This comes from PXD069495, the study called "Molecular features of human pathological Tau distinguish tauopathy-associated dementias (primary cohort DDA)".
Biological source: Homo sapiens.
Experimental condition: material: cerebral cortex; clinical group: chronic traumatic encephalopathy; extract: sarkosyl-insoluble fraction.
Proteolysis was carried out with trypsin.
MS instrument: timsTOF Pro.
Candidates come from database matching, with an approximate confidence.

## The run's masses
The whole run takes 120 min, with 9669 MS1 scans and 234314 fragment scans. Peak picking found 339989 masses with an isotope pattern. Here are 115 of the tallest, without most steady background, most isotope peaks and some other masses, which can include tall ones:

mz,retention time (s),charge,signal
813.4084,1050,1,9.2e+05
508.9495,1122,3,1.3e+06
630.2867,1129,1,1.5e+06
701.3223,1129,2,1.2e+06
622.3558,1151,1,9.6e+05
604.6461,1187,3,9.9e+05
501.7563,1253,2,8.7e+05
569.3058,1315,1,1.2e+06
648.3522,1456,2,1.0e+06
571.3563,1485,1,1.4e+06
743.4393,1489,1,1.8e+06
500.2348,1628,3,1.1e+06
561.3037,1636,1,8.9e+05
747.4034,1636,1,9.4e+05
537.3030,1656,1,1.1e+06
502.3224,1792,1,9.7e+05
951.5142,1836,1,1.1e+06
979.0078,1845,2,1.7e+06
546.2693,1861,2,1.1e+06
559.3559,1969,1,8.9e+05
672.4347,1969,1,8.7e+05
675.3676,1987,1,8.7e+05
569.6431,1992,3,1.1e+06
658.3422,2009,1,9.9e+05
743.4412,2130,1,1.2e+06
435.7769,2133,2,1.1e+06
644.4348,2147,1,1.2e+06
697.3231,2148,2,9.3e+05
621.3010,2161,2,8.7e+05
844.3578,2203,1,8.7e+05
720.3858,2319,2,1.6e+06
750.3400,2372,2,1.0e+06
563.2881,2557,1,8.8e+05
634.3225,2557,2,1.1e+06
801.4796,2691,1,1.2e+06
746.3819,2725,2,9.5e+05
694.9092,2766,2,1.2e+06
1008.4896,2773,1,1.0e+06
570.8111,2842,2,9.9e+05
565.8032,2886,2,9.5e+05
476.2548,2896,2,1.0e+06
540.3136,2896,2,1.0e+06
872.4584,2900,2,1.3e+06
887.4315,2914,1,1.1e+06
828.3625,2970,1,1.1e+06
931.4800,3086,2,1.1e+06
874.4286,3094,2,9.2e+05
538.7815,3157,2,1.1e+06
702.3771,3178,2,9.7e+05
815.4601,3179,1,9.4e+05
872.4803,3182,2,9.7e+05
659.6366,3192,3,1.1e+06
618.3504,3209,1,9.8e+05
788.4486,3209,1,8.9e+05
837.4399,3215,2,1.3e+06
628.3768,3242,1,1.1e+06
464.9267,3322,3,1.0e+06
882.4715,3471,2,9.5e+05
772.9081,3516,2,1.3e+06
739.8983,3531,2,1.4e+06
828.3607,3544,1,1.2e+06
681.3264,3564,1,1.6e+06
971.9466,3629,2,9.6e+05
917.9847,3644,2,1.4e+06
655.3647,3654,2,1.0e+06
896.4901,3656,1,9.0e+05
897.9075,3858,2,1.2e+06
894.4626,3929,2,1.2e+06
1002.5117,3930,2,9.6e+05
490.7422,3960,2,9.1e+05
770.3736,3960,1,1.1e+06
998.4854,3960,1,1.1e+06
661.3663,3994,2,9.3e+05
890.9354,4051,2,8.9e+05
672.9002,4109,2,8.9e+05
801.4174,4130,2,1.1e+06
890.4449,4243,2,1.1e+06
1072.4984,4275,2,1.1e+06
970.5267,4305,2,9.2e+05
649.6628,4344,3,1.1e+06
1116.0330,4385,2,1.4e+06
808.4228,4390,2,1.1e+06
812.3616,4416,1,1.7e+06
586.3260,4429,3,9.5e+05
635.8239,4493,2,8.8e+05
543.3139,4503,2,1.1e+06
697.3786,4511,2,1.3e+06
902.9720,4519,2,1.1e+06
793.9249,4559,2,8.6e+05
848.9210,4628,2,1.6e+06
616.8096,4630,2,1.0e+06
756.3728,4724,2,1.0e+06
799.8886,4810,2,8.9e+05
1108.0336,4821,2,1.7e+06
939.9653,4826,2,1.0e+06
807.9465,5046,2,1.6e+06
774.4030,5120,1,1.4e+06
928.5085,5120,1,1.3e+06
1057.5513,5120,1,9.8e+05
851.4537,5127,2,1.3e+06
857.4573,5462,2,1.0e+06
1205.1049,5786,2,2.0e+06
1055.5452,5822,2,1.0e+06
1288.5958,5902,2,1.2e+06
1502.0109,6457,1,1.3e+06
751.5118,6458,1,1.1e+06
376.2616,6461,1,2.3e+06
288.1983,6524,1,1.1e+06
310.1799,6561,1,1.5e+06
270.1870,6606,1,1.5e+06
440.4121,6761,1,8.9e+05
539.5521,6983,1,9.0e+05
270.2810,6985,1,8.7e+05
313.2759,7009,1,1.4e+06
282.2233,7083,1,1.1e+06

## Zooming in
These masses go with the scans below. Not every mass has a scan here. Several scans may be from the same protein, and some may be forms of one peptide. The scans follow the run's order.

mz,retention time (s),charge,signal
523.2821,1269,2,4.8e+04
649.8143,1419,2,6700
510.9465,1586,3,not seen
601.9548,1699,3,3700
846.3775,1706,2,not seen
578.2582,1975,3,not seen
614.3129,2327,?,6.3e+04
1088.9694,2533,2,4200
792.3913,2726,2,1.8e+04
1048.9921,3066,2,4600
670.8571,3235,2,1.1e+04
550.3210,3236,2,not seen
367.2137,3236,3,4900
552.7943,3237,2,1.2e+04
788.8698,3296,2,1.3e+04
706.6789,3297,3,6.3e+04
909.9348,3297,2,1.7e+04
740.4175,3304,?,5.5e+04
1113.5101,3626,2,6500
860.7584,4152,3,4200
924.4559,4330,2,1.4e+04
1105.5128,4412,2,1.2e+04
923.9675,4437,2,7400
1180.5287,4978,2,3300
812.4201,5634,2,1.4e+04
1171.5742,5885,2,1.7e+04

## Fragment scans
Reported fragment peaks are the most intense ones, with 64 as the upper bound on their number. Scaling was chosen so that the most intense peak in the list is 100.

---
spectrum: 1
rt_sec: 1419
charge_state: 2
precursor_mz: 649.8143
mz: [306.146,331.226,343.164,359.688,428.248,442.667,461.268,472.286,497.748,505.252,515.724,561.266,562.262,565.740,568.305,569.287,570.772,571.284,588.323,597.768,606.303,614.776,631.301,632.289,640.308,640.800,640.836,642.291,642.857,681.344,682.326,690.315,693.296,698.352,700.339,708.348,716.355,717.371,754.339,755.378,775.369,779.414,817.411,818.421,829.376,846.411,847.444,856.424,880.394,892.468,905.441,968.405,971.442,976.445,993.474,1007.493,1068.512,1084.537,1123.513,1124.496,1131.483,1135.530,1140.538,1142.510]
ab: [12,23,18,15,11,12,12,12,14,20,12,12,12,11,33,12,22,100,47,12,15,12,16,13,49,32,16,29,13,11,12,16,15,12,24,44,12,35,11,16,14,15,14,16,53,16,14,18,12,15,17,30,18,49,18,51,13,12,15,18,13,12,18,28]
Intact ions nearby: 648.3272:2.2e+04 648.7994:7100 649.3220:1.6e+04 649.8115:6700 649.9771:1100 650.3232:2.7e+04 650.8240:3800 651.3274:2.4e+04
Top candidate: SAFFEEQERR, secure
Explained peaks: 306.146 b3; 331.226 y2; 562.262 y8-NH3++; 570.772 y8++; 571.284 y4-NH3; 588.323 y4; 606.303 y9++; 640.800 prec-H2O++; 693.296 b6-H2O; 700.339 y5-NH3; 717.371 y5; 829.376 y6-NH3; 846.411 y6; 968.405 b8; 976.445 y7-NH3; 993.474 y7; 1123.513 y8-NH3; 1124.496 b9; 1140.538 y8

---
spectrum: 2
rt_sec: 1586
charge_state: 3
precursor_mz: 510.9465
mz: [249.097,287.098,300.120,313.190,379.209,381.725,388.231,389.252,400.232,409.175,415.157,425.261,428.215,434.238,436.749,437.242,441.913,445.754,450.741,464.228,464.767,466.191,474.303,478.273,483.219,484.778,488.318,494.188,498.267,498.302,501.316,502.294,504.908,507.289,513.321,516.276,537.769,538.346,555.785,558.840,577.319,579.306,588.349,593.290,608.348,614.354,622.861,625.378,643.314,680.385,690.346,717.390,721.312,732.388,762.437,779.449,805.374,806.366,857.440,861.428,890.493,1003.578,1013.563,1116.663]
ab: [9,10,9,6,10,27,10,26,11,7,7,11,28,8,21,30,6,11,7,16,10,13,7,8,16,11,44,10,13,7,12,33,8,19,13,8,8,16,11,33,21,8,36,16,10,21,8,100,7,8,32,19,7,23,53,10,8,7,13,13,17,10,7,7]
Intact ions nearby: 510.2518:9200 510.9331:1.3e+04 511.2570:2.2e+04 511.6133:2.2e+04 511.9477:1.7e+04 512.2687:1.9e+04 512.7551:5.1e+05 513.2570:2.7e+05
Top candidate: GDNQILQHHVLTR, secure
Explained peaks: 287.098 b3; 313.190 y5++; 379.209 internal LQH; 381.725 y6++; 389.252 y3; 415.157 b4; 436.749 y7-H2O++; 437.242 y7-NH3++; 445.754 y7++; 488.318 y4; 502.294 y8++; 558.840 y9++; 608.348 y5-NH3; 614.354 y10-NH3++; 622.861 y10++; 625.378 y5; 762.437 y6; 890.493 y7; 1003.578 y8; 1116.663 y9

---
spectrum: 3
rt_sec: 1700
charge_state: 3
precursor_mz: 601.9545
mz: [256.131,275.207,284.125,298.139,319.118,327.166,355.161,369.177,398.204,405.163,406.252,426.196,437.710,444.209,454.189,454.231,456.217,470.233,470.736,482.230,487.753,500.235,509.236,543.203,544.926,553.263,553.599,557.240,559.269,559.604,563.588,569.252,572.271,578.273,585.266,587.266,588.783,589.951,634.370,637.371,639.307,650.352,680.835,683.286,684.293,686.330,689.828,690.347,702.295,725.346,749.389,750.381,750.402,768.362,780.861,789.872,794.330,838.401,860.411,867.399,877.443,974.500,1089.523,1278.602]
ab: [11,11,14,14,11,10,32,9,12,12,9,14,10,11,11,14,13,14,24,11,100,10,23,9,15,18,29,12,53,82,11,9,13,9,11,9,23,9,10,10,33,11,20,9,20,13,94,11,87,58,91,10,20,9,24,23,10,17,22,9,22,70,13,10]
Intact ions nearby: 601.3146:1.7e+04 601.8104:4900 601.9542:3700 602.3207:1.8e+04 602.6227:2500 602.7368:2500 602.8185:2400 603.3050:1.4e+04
Top candidate: AGPEATTSDPQDLDMKK, secure
Explained peaks: 275.207 y2; 284.125 internal GPE; 298.139 internal PEA; 327.166 a4; 355.161 b4; 398.204 a5; 405.163 internal TTSD; 406.252 y3; 426.196 b5; 454.231 internal PQDL; 487.753 y8++; 500.235 internal PEATT; 509.236 b6-H2O; 559.269 y15+++; 559.604 y15+++ M+1; 578.273 y16+++; 587.266 internal PEATTS; 588.783 y10++; 634.370 y5; 639.307 y11++; 680.835 y12-H2O++; 689.828 y12++; 725.346 y13++; 749.389 y6; 780.861 y14-H2O++; 789.872 y14++; 838.401 y15++; 860.411 y7-NH3; 877.443 y7; 974.500 y8; 1089.523 y9

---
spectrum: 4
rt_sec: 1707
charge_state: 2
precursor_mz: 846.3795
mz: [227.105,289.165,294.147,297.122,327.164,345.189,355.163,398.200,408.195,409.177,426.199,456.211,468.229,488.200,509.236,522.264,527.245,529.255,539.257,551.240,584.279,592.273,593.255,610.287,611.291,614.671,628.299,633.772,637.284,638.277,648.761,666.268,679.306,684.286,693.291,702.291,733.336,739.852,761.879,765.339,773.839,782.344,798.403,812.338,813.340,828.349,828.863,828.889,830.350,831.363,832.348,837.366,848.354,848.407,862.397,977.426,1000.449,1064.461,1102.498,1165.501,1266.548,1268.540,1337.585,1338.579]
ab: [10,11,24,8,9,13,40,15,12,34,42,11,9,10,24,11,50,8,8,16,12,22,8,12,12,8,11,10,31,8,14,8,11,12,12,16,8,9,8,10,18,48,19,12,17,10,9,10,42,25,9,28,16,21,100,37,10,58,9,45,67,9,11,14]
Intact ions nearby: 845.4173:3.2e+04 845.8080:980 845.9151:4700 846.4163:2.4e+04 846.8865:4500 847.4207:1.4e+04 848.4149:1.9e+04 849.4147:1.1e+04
Compared with scan 3, this peptide measures about 112.10 Da lighter. Shared peaks include scan 3's b4 and b5. Shifted by that mass: that scan's y3 to 294.147 (y2 here), y5 to 522.264 (y4 here), y6 to 637.284 (y5 here), y7 to 765.339 (y6 here), y8 to 862.397 (y7 here).
Top candidate: AGPEATTSDPQDLDM(ox)K, secure
Explained peaks: 294.147 y2; 327.164 a4; 355.163 b4; 398.200 a5; 408.195 b5-H2O; 409.177 y3; 426.199 b5; 509.236 b6-H2O; 522.264 y4; 527.245 b6; 610.287 b7-H2O; 628.299 b7; 633.772 y11++; 637.284 y5; 765.339 y6; 773.839 y14-NH3++; 782.344 y14++; 798.403 y7-CH4SO; 812.338 b9-H2O; 830.350 b9; 837.366 prec-H2O++; 862.397 y7; 977.426 y8; 1064.461 y9; 1165.501 y10; 1266.548 y11; 1337.585 y12; 1338.579 y12 M+1

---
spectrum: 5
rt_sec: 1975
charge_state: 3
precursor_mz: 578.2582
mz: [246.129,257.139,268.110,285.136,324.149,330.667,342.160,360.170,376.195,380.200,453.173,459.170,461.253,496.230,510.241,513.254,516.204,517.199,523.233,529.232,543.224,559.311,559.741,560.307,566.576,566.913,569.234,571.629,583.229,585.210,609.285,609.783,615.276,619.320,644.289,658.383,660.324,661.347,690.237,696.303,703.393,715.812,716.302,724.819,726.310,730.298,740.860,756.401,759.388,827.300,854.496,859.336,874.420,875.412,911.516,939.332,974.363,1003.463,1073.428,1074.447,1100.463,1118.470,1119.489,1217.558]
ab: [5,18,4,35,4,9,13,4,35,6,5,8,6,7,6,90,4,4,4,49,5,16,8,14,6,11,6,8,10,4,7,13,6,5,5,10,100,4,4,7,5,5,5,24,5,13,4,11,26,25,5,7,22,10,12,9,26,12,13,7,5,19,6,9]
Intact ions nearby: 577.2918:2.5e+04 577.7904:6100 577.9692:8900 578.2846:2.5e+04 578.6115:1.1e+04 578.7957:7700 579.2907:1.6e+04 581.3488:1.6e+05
Top candidate: FHGC(pam)VDEDVFHNSR, secure
Explained peaks: 257.139 a2; 285.136 b2; 324.149 b3-H2O; 330.667 y5++; 342.160 b3; 376.195 y3; 380.200 y6++; 459.170 internal VDED; 496.230 y4-NH3; 513.254 y4; 516.204 b4; 529.232 y13+++; 559.741 y9++; 609.285 y10++; 615.276 b5; 660.324 y5; 696.303 y11++; 715.812 y12-H2O++; 716.302 y12-NH3++; 724.819 y12++; 730.298 b6; 759.388 y6; 859.336 b7; 874.420 y7; 974.363 b8; 1003.463 y8; 1073.428 b9; 1100.463 y9-H2O; 1118.470 y9; 1217.558 y10

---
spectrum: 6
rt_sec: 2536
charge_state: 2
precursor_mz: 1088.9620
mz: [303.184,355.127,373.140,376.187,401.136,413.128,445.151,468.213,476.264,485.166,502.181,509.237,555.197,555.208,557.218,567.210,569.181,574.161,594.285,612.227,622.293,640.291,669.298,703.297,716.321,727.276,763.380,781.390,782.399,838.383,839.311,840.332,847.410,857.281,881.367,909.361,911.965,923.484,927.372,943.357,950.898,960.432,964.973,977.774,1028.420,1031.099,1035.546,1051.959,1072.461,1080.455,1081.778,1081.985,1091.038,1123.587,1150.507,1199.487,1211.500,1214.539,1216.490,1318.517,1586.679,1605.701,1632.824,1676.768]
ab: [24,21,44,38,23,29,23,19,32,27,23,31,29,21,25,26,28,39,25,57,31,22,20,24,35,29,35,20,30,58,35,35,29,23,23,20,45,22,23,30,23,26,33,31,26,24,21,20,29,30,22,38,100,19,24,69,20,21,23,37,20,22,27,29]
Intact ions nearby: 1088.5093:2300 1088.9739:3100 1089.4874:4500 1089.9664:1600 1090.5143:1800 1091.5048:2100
Top candidate: EENQ(deam)AGPEATTSDPQDLDMK, uncertain
Explained peaks: 355.127 b3-H2O; 373.140 b3; 502.181 b4; 555.208 b5-H2O; 612.227 b6-H2O; 727.276 b7; 838.383 y16++; 839.311 b8-NH3; 909.361 b9-H2O; 927.372 b9; 950.898 y18-H2O++; 1028.420 b10; 1080.455 prec-NH3++; 1199.487 b12-NH3; 1216.490 b12; 1586.679 y15-H2O

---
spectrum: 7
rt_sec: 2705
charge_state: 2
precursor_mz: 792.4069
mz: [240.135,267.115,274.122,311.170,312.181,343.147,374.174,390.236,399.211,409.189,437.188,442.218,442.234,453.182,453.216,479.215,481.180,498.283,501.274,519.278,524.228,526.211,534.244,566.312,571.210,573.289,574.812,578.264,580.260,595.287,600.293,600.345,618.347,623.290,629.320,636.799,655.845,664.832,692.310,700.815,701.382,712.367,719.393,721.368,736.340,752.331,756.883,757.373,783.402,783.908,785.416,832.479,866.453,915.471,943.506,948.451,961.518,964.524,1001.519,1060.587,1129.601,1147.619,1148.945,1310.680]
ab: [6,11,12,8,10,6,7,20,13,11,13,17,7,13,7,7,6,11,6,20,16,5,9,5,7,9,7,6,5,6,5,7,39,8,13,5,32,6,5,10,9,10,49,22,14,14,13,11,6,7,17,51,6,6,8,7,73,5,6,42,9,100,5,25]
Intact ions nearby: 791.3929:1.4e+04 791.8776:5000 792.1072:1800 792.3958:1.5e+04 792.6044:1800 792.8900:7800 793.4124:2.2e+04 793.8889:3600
Top candidate: AAMYSVEITVEKDK, secure
Explained peaks: 274.122 b3; 390.236 y3; 409.189 a4; 437.188 b4; 453.182 internal AMYS; 479.215 internal YSVE; 501.274 y4-H2O; 519.278 y4; 595.287 a6; 618.347 y5; 623.290 b6; 655.845 y11++; 701.382 y6-H2O; 712.367 y12-H2O++; 719.393 y6; 721.368 y12++; 752.331 b7; 756.883 y13++; 783.402 prec-H2O++; 783.908 prec-H2O++ M+1; 832.479 y7; 943.506 y8-H2O; 948.451 b9-H2O; 961.518 y8; 1060.587 y9; 1129.601 y10-H2O; 1147.619 y10; 1310.680 y11

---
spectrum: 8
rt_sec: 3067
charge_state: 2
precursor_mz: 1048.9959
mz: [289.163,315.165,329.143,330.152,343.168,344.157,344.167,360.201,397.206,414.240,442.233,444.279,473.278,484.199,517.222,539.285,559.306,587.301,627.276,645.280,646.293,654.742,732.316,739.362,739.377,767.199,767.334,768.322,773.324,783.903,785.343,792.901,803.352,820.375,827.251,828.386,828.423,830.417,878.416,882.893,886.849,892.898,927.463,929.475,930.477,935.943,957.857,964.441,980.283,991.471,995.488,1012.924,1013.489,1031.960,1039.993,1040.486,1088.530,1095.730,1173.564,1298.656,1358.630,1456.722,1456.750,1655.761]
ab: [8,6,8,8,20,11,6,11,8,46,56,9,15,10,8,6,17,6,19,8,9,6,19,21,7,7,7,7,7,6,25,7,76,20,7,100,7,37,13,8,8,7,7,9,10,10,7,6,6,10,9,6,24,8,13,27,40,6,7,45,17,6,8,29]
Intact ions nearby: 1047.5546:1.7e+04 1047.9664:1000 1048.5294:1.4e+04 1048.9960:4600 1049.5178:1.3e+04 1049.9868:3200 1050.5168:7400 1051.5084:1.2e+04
Top candidate: IN(deam)NVPAEGENEVNNELANR, uncertain / INN(deam)VPAEGENEVNNELANR, uncertain
The fragments leave the site open.
Explained peaks for the first candidate: 289.163 y2; 315.165 a3; 343.168 b3; 360.201 y3; 442.233 b4; 473.278 y4; 539.285 b5; 739.362 b7; 828.386 y15++; 830.417 y7; 929.475 y8; 930.477 y8 M+1; 1039.993 prec-H2O++; 1040.486 prec-NH3++; 1358.630 y12; 1655.761 y15

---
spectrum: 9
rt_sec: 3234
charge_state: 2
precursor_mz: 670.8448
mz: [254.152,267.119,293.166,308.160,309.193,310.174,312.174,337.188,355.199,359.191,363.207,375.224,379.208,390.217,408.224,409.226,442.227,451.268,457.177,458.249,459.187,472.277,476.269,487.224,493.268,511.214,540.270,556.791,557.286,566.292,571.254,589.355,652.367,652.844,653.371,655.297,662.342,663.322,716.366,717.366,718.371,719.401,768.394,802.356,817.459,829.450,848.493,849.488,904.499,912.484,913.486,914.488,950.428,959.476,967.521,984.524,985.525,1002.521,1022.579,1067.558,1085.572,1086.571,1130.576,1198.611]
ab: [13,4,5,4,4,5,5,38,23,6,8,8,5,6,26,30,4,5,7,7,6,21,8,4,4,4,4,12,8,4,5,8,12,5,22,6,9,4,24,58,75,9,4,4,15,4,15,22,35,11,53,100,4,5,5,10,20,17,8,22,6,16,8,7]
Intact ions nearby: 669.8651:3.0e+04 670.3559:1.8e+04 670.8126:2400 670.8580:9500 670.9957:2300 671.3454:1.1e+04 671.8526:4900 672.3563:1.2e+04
Relative to scan 7, the neutral mass is about 243.12 Da lighter. Moved by the same mass: scan 7's y5 to 375.224 (y3 here), y6 to 476.269 (y4 here), y7 to 589.355 (y5 here), y9 to 817.459 (y7 here), y10 to 904.499 (y8 here).
Top candidate: AAMYSVEITVEK, probable
Explained peaks: 375.224 y3; 476.269 y4; 589.355 y5; 817.459 y7; 904.499 y8; 1067.558 y9; 1198.611 y10

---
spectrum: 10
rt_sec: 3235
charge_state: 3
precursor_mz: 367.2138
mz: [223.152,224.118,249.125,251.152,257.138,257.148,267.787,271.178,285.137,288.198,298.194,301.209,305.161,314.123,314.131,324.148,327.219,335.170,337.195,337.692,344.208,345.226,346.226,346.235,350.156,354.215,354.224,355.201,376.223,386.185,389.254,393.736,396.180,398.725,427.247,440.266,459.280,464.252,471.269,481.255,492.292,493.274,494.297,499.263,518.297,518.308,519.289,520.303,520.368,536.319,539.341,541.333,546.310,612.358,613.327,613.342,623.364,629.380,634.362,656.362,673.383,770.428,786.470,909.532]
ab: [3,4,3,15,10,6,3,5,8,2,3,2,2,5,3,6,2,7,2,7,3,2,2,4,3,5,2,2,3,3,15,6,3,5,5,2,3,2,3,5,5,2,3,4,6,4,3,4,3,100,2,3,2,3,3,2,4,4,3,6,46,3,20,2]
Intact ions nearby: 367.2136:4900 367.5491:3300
Top candidate: AEILHFTLR, secure
Explained peaks: 249.125 internal FT; 251.152 internal LH; 271.178 y2-NH3; 285.137 internal HF; 337.195 y5++; 386.185 internal HFT; 389.254 y3; 393.736 y6++; 518.308 y4-H2O; 519.289 y4-NH3; 536.319 y4; 546.310 b5-H2O; 656.362 y5-NH3; 673.383 y5; 786.470 y6

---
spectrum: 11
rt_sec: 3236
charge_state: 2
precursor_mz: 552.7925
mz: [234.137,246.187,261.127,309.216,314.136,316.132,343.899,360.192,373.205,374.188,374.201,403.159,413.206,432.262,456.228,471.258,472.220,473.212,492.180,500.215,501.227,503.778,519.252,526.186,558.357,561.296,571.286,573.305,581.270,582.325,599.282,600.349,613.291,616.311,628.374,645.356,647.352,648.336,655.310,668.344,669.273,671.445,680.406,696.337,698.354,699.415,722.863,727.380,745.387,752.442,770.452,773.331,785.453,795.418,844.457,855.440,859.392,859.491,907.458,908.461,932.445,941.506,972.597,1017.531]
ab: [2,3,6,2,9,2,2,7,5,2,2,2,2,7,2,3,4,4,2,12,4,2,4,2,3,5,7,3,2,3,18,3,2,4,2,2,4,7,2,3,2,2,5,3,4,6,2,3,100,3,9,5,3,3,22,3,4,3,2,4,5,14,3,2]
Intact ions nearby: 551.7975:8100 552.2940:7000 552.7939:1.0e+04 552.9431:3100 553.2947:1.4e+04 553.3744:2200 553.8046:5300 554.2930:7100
Top candidate: YPVPSEWVK, secure
Explained peaks: 261.127 b2; 314.136 internal PSE; 316.132 internal EW; 360.192 b3; 403.159 internal SEW; 413.206 internal VPSE; 432.262 y3; 471.258 y8++; 500.215 internal PSEW; 561.296 y4; 599.282 internal PSEWV; 648.336 y5; 655.310 b6-H2O; 696.337 internal PVPSEW; 727.380 y6-H2O; 745.387 y6; 844.457 y7; 859.392 b7; 941.506 y8

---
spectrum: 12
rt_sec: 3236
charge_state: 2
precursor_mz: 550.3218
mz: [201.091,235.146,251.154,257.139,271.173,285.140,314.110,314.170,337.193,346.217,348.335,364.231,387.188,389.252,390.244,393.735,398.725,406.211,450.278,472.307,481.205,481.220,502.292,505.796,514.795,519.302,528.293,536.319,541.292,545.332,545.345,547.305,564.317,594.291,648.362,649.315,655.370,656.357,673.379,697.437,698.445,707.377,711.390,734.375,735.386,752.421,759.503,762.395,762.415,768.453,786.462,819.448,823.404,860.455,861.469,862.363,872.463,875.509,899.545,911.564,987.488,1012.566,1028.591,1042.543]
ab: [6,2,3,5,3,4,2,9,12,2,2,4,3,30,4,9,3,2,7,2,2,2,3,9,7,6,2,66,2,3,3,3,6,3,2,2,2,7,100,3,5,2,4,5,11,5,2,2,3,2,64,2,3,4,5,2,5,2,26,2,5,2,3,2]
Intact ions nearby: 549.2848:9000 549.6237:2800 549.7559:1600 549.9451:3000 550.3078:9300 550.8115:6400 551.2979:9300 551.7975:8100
The same neutral mass as scan 10, in a different charge state and at about the same time. The peaks in common include scan 10's y3, y4, y5, y5++, y6 and y6++.
Top candidate: AEILHFTLR, secure
Explained peaks: 201.091 b2; 271.173 y2-NH3; 314.170 b3; 337.193 y5++; 389.252 y3; 393.735 y6++; 450.278 y7++; 505.796 y8-H2O++; 514.795 y8++; 536.319 y4; 564.317 b5; 655.370 y5-H2O; 656.357 y5-NH3; 673.379 y5; 711.390 b6; 768.453 y6-H2O; 786.462 y6; 899.545 y7; 1028.591 y8

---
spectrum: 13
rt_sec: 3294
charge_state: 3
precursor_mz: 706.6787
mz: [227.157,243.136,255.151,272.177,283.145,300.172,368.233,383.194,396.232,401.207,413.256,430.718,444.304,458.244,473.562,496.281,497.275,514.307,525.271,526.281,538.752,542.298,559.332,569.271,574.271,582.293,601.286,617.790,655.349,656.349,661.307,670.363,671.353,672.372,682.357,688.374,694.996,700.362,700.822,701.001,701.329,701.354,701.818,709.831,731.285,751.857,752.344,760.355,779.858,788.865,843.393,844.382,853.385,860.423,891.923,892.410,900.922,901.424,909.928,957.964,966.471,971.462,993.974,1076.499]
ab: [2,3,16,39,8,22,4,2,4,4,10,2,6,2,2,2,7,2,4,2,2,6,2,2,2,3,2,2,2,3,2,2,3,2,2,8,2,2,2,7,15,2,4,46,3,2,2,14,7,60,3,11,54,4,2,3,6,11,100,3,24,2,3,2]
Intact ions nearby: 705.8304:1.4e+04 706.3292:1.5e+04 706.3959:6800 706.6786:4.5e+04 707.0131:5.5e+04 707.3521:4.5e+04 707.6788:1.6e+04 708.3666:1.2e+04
Top candidate: WLLEGTPSSASEGDEDLRR, secure
Explained peaks: 243.136 internal LE; 272.177 a2; 300.172 b2; 413.256 b3; 430.718 y7++; 444.304 y3; 514.307 a4; 538.752 y9++; 542.298 b4; 559.332 y4; 574.271 y10++; 617.790 y11++; 661.307 y12++; 670.363 y5-H2O; 671.353 y5-NH3; 672.372 a6; 682.357 b6-H2O; 688.374 y5; 700.362 b6; 700.822 y13-H2O++; 701.001 prec-NH3+++; 701.329 prec-NH3+++ M+1; 709.831 y13++; 760.355 y14++; 779.858 y15-H2O++; 788.865 y15++; 843.393 y7-NH3; 844.382 y16-H2O++; 853.385 y16++; 860.423 y7; 900.922 y17-H2O++; 901.424 y17-H2O++ M+1; 909.928 y17++; 957.964 y18-NH3++; 966.471 y18++; 971.462 y8-H2O; 1076.499 y9

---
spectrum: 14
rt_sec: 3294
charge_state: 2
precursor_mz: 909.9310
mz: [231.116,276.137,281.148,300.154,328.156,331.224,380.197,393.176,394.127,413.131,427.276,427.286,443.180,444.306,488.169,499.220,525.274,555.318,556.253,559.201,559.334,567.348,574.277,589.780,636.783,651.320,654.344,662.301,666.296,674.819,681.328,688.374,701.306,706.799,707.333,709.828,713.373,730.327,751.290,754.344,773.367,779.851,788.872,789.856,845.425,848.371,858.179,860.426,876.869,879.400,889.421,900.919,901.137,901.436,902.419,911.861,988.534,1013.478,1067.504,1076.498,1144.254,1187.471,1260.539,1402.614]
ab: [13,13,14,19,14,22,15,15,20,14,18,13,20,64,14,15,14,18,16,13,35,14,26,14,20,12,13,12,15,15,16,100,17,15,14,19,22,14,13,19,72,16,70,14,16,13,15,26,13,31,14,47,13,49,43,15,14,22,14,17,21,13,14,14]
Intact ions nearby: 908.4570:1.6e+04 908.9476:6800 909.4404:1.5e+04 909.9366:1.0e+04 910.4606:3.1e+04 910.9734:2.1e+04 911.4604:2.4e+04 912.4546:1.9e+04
Compared with scan 13, this peptide measures about 299.17 Da lighter. Shared peaks include that scan's y3, y4, y5, y7, y9, y10++, y13++ and y15++.
Top candidate: LEGTPSSASEGDEDLRR, secure
Explained peaks: 300.154 b3; 331.224 y2; 427.276 y3-NH3; 444.306 y3; 559.334 y4; 574.277 y10++; 688.374 y5; 701.306 y13-NH3++; 709.828 y13++; 779.851 y15-H2O++; 788.872 y15++; 860.426 y7; 900.919 prec-H2O++; 1076.498 y9; 1260.539 b13

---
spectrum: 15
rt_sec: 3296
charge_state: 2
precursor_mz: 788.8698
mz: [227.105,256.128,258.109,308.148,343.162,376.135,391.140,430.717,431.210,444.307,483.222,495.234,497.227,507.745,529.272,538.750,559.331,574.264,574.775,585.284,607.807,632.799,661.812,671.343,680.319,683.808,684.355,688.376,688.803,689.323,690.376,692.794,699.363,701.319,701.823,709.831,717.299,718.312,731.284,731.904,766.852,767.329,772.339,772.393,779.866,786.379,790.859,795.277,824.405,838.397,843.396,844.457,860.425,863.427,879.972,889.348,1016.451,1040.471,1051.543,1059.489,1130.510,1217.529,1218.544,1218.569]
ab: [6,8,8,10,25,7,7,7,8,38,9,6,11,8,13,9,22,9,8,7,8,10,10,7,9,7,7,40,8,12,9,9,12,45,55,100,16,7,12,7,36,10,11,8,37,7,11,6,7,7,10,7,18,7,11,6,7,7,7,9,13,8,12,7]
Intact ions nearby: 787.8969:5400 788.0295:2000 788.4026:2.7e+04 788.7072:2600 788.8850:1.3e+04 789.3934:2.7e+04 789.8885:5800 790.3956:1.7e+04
Compared with scan 14, this peptide measures about 242.12 Da lighter. Recurring here: that scan's y3, y4, y5, y7, y10++ and y13++.
Top candidate: GTPSSASEGDEDLRR, secure
Explained peaks: 256.128 b3; 343.162 b4; 430.717 y7++; 444.307 y3; 483.222 b6-H2O; 495.234 y8++; 538.750 y9++; 559.331 y4; 574.264 y10++; 671.343 y5-NH3; 688.376 y5; 692.794 b14-H2O++; 701.319 y13-NH3++; 701.823 y13-NH3++ M+1; 709.831 y13++; 717.299 b8; 779.866 prec-H2O++; 786.379 y6-NH3; 843.396 y7-NH3; 860.425 y7; 889.348 b10; 1059.489 y9-NH3; 1130.510 y10-NH3; 1217.529 y11-NH3

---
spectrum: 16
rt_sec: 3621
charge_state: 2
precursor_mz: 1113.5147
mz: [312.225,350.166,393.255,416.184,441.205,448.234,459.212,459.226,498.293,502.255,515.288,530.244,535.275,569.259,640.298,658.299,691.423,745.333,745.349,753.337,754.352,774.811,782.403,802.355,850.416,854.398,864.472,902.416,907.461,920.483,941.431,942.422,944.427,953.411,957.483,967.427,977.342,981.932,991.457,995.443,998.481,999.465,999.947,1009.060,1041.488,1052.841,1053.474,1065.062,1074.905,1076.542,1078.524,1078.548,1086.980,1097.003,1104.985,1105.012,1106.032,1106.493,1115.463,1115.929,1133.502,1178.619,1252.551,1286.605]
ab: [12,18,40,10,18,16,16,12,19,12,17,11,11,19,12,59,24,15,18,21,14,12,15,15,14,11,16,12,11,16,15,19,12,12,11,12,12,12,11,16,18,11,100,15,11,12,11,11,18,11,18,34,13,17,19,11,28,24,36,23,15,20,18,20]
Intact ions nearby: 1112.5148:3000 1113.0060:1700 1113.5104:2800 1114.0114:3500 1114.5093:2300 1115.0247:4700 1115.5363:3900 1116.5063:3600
Top candidate: NLPIENTTDC(pam)LSTM(ox)ASVC(pam)R, probable
Explained peaks: 448.234 y3; 535.275 y4; 753.337 y6; 782.403 b7; 854.398 y7; 941.431 y8; 942.422 y16-H2O++; 991.457 y17-NH3++; 998.481 b9; 999.947 y17++; 1105.012 prec-NH3++

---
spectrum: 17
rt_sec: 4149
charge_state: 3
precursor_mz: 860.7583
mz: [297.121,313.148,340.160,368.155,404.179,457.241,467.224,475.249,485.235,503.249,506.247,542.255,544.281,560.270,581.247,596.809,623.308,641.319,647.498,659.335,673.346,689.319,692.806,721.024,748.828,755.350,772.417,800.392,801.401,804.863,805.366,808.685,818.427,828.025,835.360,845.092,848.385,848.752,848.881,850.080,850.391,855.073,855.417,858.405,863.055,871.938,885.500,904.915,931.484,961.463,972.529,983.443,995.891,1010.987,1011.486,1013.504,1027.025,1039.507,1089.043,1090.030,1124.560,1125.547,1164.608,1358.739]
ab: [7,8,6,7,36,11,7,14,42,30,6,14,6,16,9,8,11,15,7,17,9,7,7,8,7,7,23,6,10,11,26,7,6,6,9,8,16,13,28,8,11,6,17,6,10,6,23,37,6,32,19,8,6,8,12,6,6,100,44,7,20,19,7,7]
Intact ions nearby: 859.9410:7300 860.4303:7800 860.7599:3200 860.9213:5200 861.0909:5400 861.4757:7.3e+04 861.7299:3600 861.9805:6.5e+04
Top candidate: SGSTAVGVLISPQHTYFINC(pam)GDSR, probable
Explained peaks: 313.148 internal SPQ; 404.179 b5; 475.249 a6; 485.235 b6-H2O; 503.249 b6; 542.255 b7-H2O; 560.270 b7; 641.319 b8-H2O; 659.335 b8; 772.417 b9; 804.863 y13++; 835.360 y7; 848.385 y14++; 848.881 y14++ M+1; 855.073 prec-NH3+++; 885.500 b10; 904.915 y15++; 961.463 y16++; 972.529 b11; 1010.987 y17++; 1011.486 y17++ M+1; 1039.507 y18++; 1089.043 y19++; 1124.560 y20++

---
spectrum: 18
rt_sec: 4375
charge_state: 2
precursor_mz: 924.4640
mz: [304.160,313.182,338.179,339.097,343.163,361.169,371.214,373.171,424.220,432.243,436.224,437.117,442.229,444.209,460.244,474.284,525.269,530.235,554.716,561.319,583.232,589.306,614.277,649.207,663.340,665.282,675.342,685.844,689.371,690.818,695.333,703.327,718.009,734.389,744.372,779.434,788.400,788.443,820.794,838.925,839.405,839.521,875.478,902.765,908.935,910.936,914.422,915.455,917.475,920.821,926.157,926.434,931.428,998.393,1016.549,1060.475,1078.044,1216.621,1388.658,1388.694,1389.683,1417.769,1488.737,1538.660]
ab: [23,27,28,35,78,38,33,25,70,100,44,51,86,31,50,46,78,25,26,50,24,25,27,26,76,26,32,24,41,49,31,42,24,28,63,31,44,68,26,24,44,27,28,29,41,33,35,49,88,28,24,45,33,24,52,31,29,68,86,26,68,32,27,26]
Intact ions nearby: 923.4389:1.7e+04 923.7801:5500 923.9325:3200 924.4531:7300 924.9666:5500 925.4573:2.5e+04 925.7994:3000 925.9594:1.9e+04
Top candidate: TATSVN(deam)GAEVEVQSWLR, probable
Explained peaks: 343.163 b4-H2O; 361.169 b4; 432.243 a5; 442.229 b5-H2O; 444.209 internal EVQS; 460.244 b5; 474.284 y3; 561.319 y4; 614.277 b7-H2O; 685.844 y12-H2O++; 689.371 y5; 703.327 b8; 744.372 y13++; 788.443 y6; 914.422 b10-NH3; 915.455 prec-H2O++; 917.475 y7; 931.428 b10; 1016.549 y8; 1060.475 b11; 1216.621 y10; 1388.694 y12

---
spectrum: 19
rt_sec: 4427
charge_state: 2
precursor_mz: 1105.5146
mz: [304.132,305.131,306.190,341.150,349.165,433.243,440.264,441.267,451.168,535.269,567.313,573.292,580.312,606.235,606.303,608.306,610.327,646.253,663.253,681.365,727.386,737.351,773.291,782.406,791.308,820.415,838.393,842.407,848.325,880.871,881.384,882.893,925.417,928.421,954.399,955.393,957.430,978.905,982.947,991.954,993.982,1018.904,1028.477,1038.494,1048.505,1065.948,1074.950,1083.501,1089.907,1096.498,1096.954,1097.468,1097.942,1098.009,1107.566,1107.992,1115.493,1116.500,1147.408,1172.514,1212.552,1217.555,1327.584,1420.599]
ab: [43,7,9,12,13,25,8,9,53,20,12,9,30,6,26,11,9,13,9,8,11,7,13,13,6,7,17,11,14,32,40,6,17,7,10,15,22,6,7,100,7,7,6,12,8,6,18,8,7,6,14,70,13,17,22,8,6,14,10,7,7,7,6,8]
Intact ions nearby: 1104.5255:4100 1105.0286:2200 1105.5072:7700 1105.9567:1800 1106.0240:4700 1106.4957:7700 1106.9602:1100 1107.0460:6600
Relative to scan 16, the neutral mass is about 16.00 Da lighter. Shared peaks include that scan's b7 and y4. Moved by the same mass, divided by the ion's charge: that scan's y6 to 737.351, y7 to 838.393, y8 to 925.417, y17++ to 991.954.
Top candidate: NLPIENTTDC(pam)LSTMASVC(pam)R, secure
Explained peaks: 304.132 internal TMA; 349.165 y2; 535.269 y4; 567.313 b5; 606.303 y5; 681.365 b6; 737.351 y6; 782.406 b7; 838.393 y7; 925.417 y8; 982.947 y17-H2O++; 991.954 y17++; 1038.494 y9; 1048.505 y18++; 1096.498 prec-H2O++; 1172.514 b10; 1212.552 y10; 1327.584 y11

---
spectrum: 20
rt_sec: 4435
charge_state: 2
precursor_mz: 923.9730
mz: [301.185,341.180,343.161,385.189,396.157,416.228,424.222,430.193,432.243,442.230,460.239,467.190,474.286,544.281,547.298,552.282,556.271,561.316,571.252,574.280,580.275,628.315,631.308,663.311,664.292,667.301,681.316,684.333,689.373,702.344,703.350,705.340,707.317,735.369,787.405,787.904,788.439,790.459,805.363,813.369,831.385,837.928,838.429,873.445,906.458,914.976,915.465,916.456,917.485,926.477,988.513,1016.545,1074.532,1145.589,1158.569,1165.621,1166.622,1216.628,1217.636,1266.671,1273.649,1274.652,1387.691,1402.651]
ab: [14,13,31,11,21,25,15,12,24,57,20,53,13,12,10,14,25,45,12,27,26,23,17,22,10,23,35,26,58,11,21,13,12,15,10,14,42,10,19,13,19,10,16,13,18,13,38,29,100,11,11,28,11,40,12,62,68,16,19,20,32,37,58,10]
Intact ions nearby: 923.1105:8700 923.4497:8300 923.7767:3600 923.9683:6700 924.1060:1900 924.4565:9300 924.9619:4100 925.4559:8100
Against scan 18, the neutral mass is about 0.98 Da lighter. The peaks in common include that scan's b5, y3, y4, y5, y6, y7, y8 and y10. Shifted by that mass: that scan's b8 to 702.344, y12 to 1387.691.
Top candidate: TATSVNGAEVEVQSWLR, secure
Explained peaks: 343.161 b4-H2O; 432.243 a5; 442.230 b5-H2O; 460.239 b5; 474.286 y3; 544.281 y4-NH3; 556.271 b6-H2O; 561.316 y4; 574.280 b6; 628.315 y11-H2O++; 631.308 b7; 684.333 b8-H2O; 689.373 y5; 702.344 b8; 735.369 y13-NH3++; 787.405 y14++; 787.904 y14++ M+1; 788.439 y6; 813.369 b9-H2O; 831.385 b9; 837.928 y15++; 838.429 y15++ M+1; 873.445 y16++; 914.976 prec-H2O++; 915.465 prec-NH3++; 917.485 y7; 1016.545 y8; 1145.589 y9; 1158.569 b12; 1216.628 y10; 1217.636 y10 M+1; 1273.649 y11; 1274.652 y11 M+1; 1387.691 y12

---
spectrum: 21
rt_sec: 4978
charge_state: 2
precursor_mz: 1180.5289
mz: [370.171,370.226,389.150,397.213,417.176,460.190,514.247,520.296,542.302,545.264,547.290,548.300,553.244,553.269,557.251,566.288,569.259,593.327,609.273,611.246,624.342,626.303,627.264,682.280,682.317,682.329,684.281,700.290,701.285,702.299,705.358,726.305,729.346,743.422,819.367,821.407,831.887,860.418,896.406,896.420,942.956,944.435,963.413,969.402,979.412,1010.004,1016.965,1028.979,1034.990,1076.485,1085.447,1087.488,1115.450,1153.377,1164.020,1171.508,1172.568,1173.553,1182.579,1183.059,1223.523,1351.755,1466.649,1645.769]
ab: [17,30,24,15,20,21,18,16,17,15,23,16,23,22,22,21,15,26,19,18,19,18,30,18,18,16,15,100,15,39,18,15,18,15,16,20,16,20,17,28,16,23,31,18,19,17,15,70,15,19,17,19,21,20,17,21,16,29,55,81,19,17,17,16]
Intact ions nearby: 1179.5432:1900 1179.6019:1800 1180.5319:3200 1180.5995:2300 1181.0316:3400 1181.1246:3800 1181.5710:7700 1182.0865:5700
Top candidate: EC(pam)PGIEPVC(pam)VDLGDWEATER, probable
Explained peaks: 553.244 b5-H2O; 593.327 internal PGIEPV; 682.280 b6-H2O; 700.290 b6; 896.420 b8; 963.413 y8; 1028.979 y18++; 1076.485 y9; 1171.508 prec-H2O++

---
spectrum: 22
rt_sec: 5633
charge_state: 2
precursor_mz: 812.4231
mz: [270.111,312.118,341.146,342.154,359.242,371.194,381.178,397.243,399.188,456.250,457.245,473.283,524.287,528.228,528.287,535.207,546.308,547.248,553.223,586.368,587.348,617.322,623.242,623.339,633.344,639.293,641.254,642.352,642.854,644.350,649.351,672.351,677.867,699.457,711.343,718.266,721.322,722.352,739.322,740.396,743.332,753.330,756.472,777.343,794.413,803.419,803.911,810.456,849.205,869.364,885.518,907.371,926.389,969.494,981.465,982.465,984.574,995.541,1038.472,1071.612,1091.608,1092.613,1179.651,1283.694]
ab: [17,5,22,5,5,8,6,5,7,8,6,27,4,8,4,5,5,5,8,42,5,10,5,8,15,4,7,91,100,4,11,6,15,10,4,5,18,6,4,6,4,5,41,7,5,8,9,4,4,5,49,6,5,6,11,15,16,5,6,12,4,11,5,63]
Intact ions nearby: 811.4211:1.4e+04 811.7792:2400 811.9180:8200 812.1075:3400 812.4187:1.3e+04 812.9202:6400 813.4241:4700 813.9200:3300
Top candidate: DQPPN(deam)SVEGLLNALR, secure
Explained peaks: 341.146 b3; 359.242 y3; 399.188 internal PN(deam)SV; 456.250 y4-NH3; 473.283 y4; 528.228 internal PN(deam)SVE; 535.207 b5-H2O; 553.223 b5; 586.368 y5; 633.344 y12-H2O++; 642.352 y12++; 642.854 y12++ M+1; 699.457 y6; 721.322 b7-H2O; 739.322 b7; 756.472 y7; 803.419 prec-H2O++; 803.911 prec-NH3++; 885.518 y8; 907.371 b9-H2O; 984.574 y9; 1038.472 b10; 1071.612 y10; 1283.694 y12

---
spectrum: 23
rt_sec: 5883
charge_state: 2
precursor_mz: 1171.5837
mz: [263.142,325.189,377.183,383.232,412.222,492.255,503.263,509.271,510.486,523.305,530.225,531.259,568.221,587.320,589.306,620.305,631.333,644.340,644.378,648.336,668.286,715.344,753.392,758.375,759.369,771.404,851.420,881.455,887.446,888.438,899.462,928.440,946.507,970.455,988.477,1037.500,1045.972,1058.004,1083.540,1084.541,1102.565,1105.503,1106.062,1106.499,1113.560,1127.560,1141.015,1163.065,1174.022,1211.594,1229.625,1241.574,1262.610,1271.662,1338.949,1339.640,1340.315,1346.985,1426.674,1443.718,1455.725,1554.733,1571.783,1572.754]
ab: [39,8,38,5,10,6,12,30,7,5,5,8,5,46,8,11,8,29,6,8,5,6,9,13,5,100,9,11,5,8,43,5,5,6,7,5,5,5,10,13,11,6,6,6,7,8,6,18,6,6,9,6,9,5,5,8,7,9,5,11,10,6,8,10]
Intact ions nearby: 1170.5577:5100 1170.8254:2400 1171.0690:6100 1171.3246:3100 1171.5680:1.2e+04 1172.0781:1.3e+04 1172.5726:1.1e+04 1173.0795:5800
Top candidate: ATNPFLNETLQDVQPSPINPF, secure
Explained peaks: 263.142 y2; 325.189 internal VQP; 377.183 y3; 412.222 internal VQPS; 503.263 a5; 509.271 internal PSPIN; 531.259 b5; 587.320 y5; 644.340 b6; 753.392 y7-H2O; 758.375 b7; 771.404 y7; 881.455 y8-H2O; 899.462 y8; 970.455 b9-H2O; 988.477 b9; 1083.540 b10-H2O; 1084.541 b10-NH3; 1113.560 y10; 1163.065 prec-NH3++; 1211.594 b11-H2O; 1229.625 b11; 1426.674 b13-NH3; 1443.718 b13; 1554.733 b14-NH3; 1571.783 b14

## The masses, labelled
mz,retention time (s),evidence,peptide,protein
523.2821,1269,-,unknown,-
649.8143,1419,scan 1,SAFFEEQERR,STON2
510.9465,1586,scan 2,GDNQILQHHVLTR,STON2
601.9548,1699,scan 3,AGPEATTSDPQDLDMKK,PALM
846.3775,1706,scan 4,AGPEATTSDPQDLDM(ox)K,PALM
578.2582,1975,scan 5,FHGC(pam)VDEDVFHNSR,STON2
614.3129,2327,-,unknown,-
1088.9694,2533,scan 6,EENQ(deam)AGPEATTSDPQDLDMK (uncertain),"PALM, if the peptide is right"
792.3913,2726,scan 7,AAMYSVEITVEKDK,PALM
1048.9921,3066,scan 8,IN(deam)NVPAEGENEVNNELANR (site uncertain),CYRIB
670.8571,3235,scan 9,AAMYSVEITVEK,PALM
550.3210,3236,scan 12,AEILHFTLR,CYRIB (or a close relative)
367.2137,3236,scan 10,AEILHFTLR,CYRIB (or a close relative)
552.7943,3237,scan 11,YPVPSEWVK,STON2
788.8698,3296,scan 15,GTPSSASEGDEDLRR,PALM
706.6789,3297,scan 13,WLLEGTPSSASEGDEDLRR,PALM
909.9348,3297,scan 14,LEGTPSSASEGDEDLRR,PALM
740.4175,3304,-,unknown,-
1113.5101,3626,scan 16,NLPIENTTDC(pam)LSTM(ox)ASVC(pam)R,CYRIB
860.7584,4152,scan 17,SGSTAVGVLISPQHTYFINC(pam)GDSR,PPM1A
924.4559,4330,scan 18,TATSVN(deam)GAEVEVQSWLR,STON2
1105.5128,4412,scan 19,NLPIENTTDC(pam)LSTMASVC(pam)R,CYRIB
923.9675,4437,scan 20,TATSVNGAEVEVQSWLR,STON2
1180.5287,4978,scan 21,EC(pam)PGIEPVC(pam)VDLGDWEATER,DCXR
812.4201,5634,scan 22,DQPPN(deam)SVEGLLNALR,CYRIB
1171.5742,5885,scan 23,ATNPFLNETLQDVQPSPINPF,STON2

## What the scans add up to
- Scans 1, 2, 5, 11, 18, 20 and 23: 6 peptides of Stonin-2 (STON2, Q8WXE9). These scans cover residues 311-341, 586-598, 647-660, 692-708 and 732-740 of its 905 residues.
- Scans 3, 4, 7, 9, 13, 14 and 15: 7 peptides of Paralemmin-1 (PALM, O75781). These scans cover residues 54-72, 167-180 and 362-378 of its 387 residues. Scan 6 may belong here too.
- Scans 8, 10, 12, 16, 19 and 22: 4 peptides of CYFIP-related Rac1 interactor B (CYRIB, Q9NUQ9). These scans cover residues 133-141, 168-186, 214-232 and 290-304 of its 324 residues. 1 of the peptides could also come from a close relative.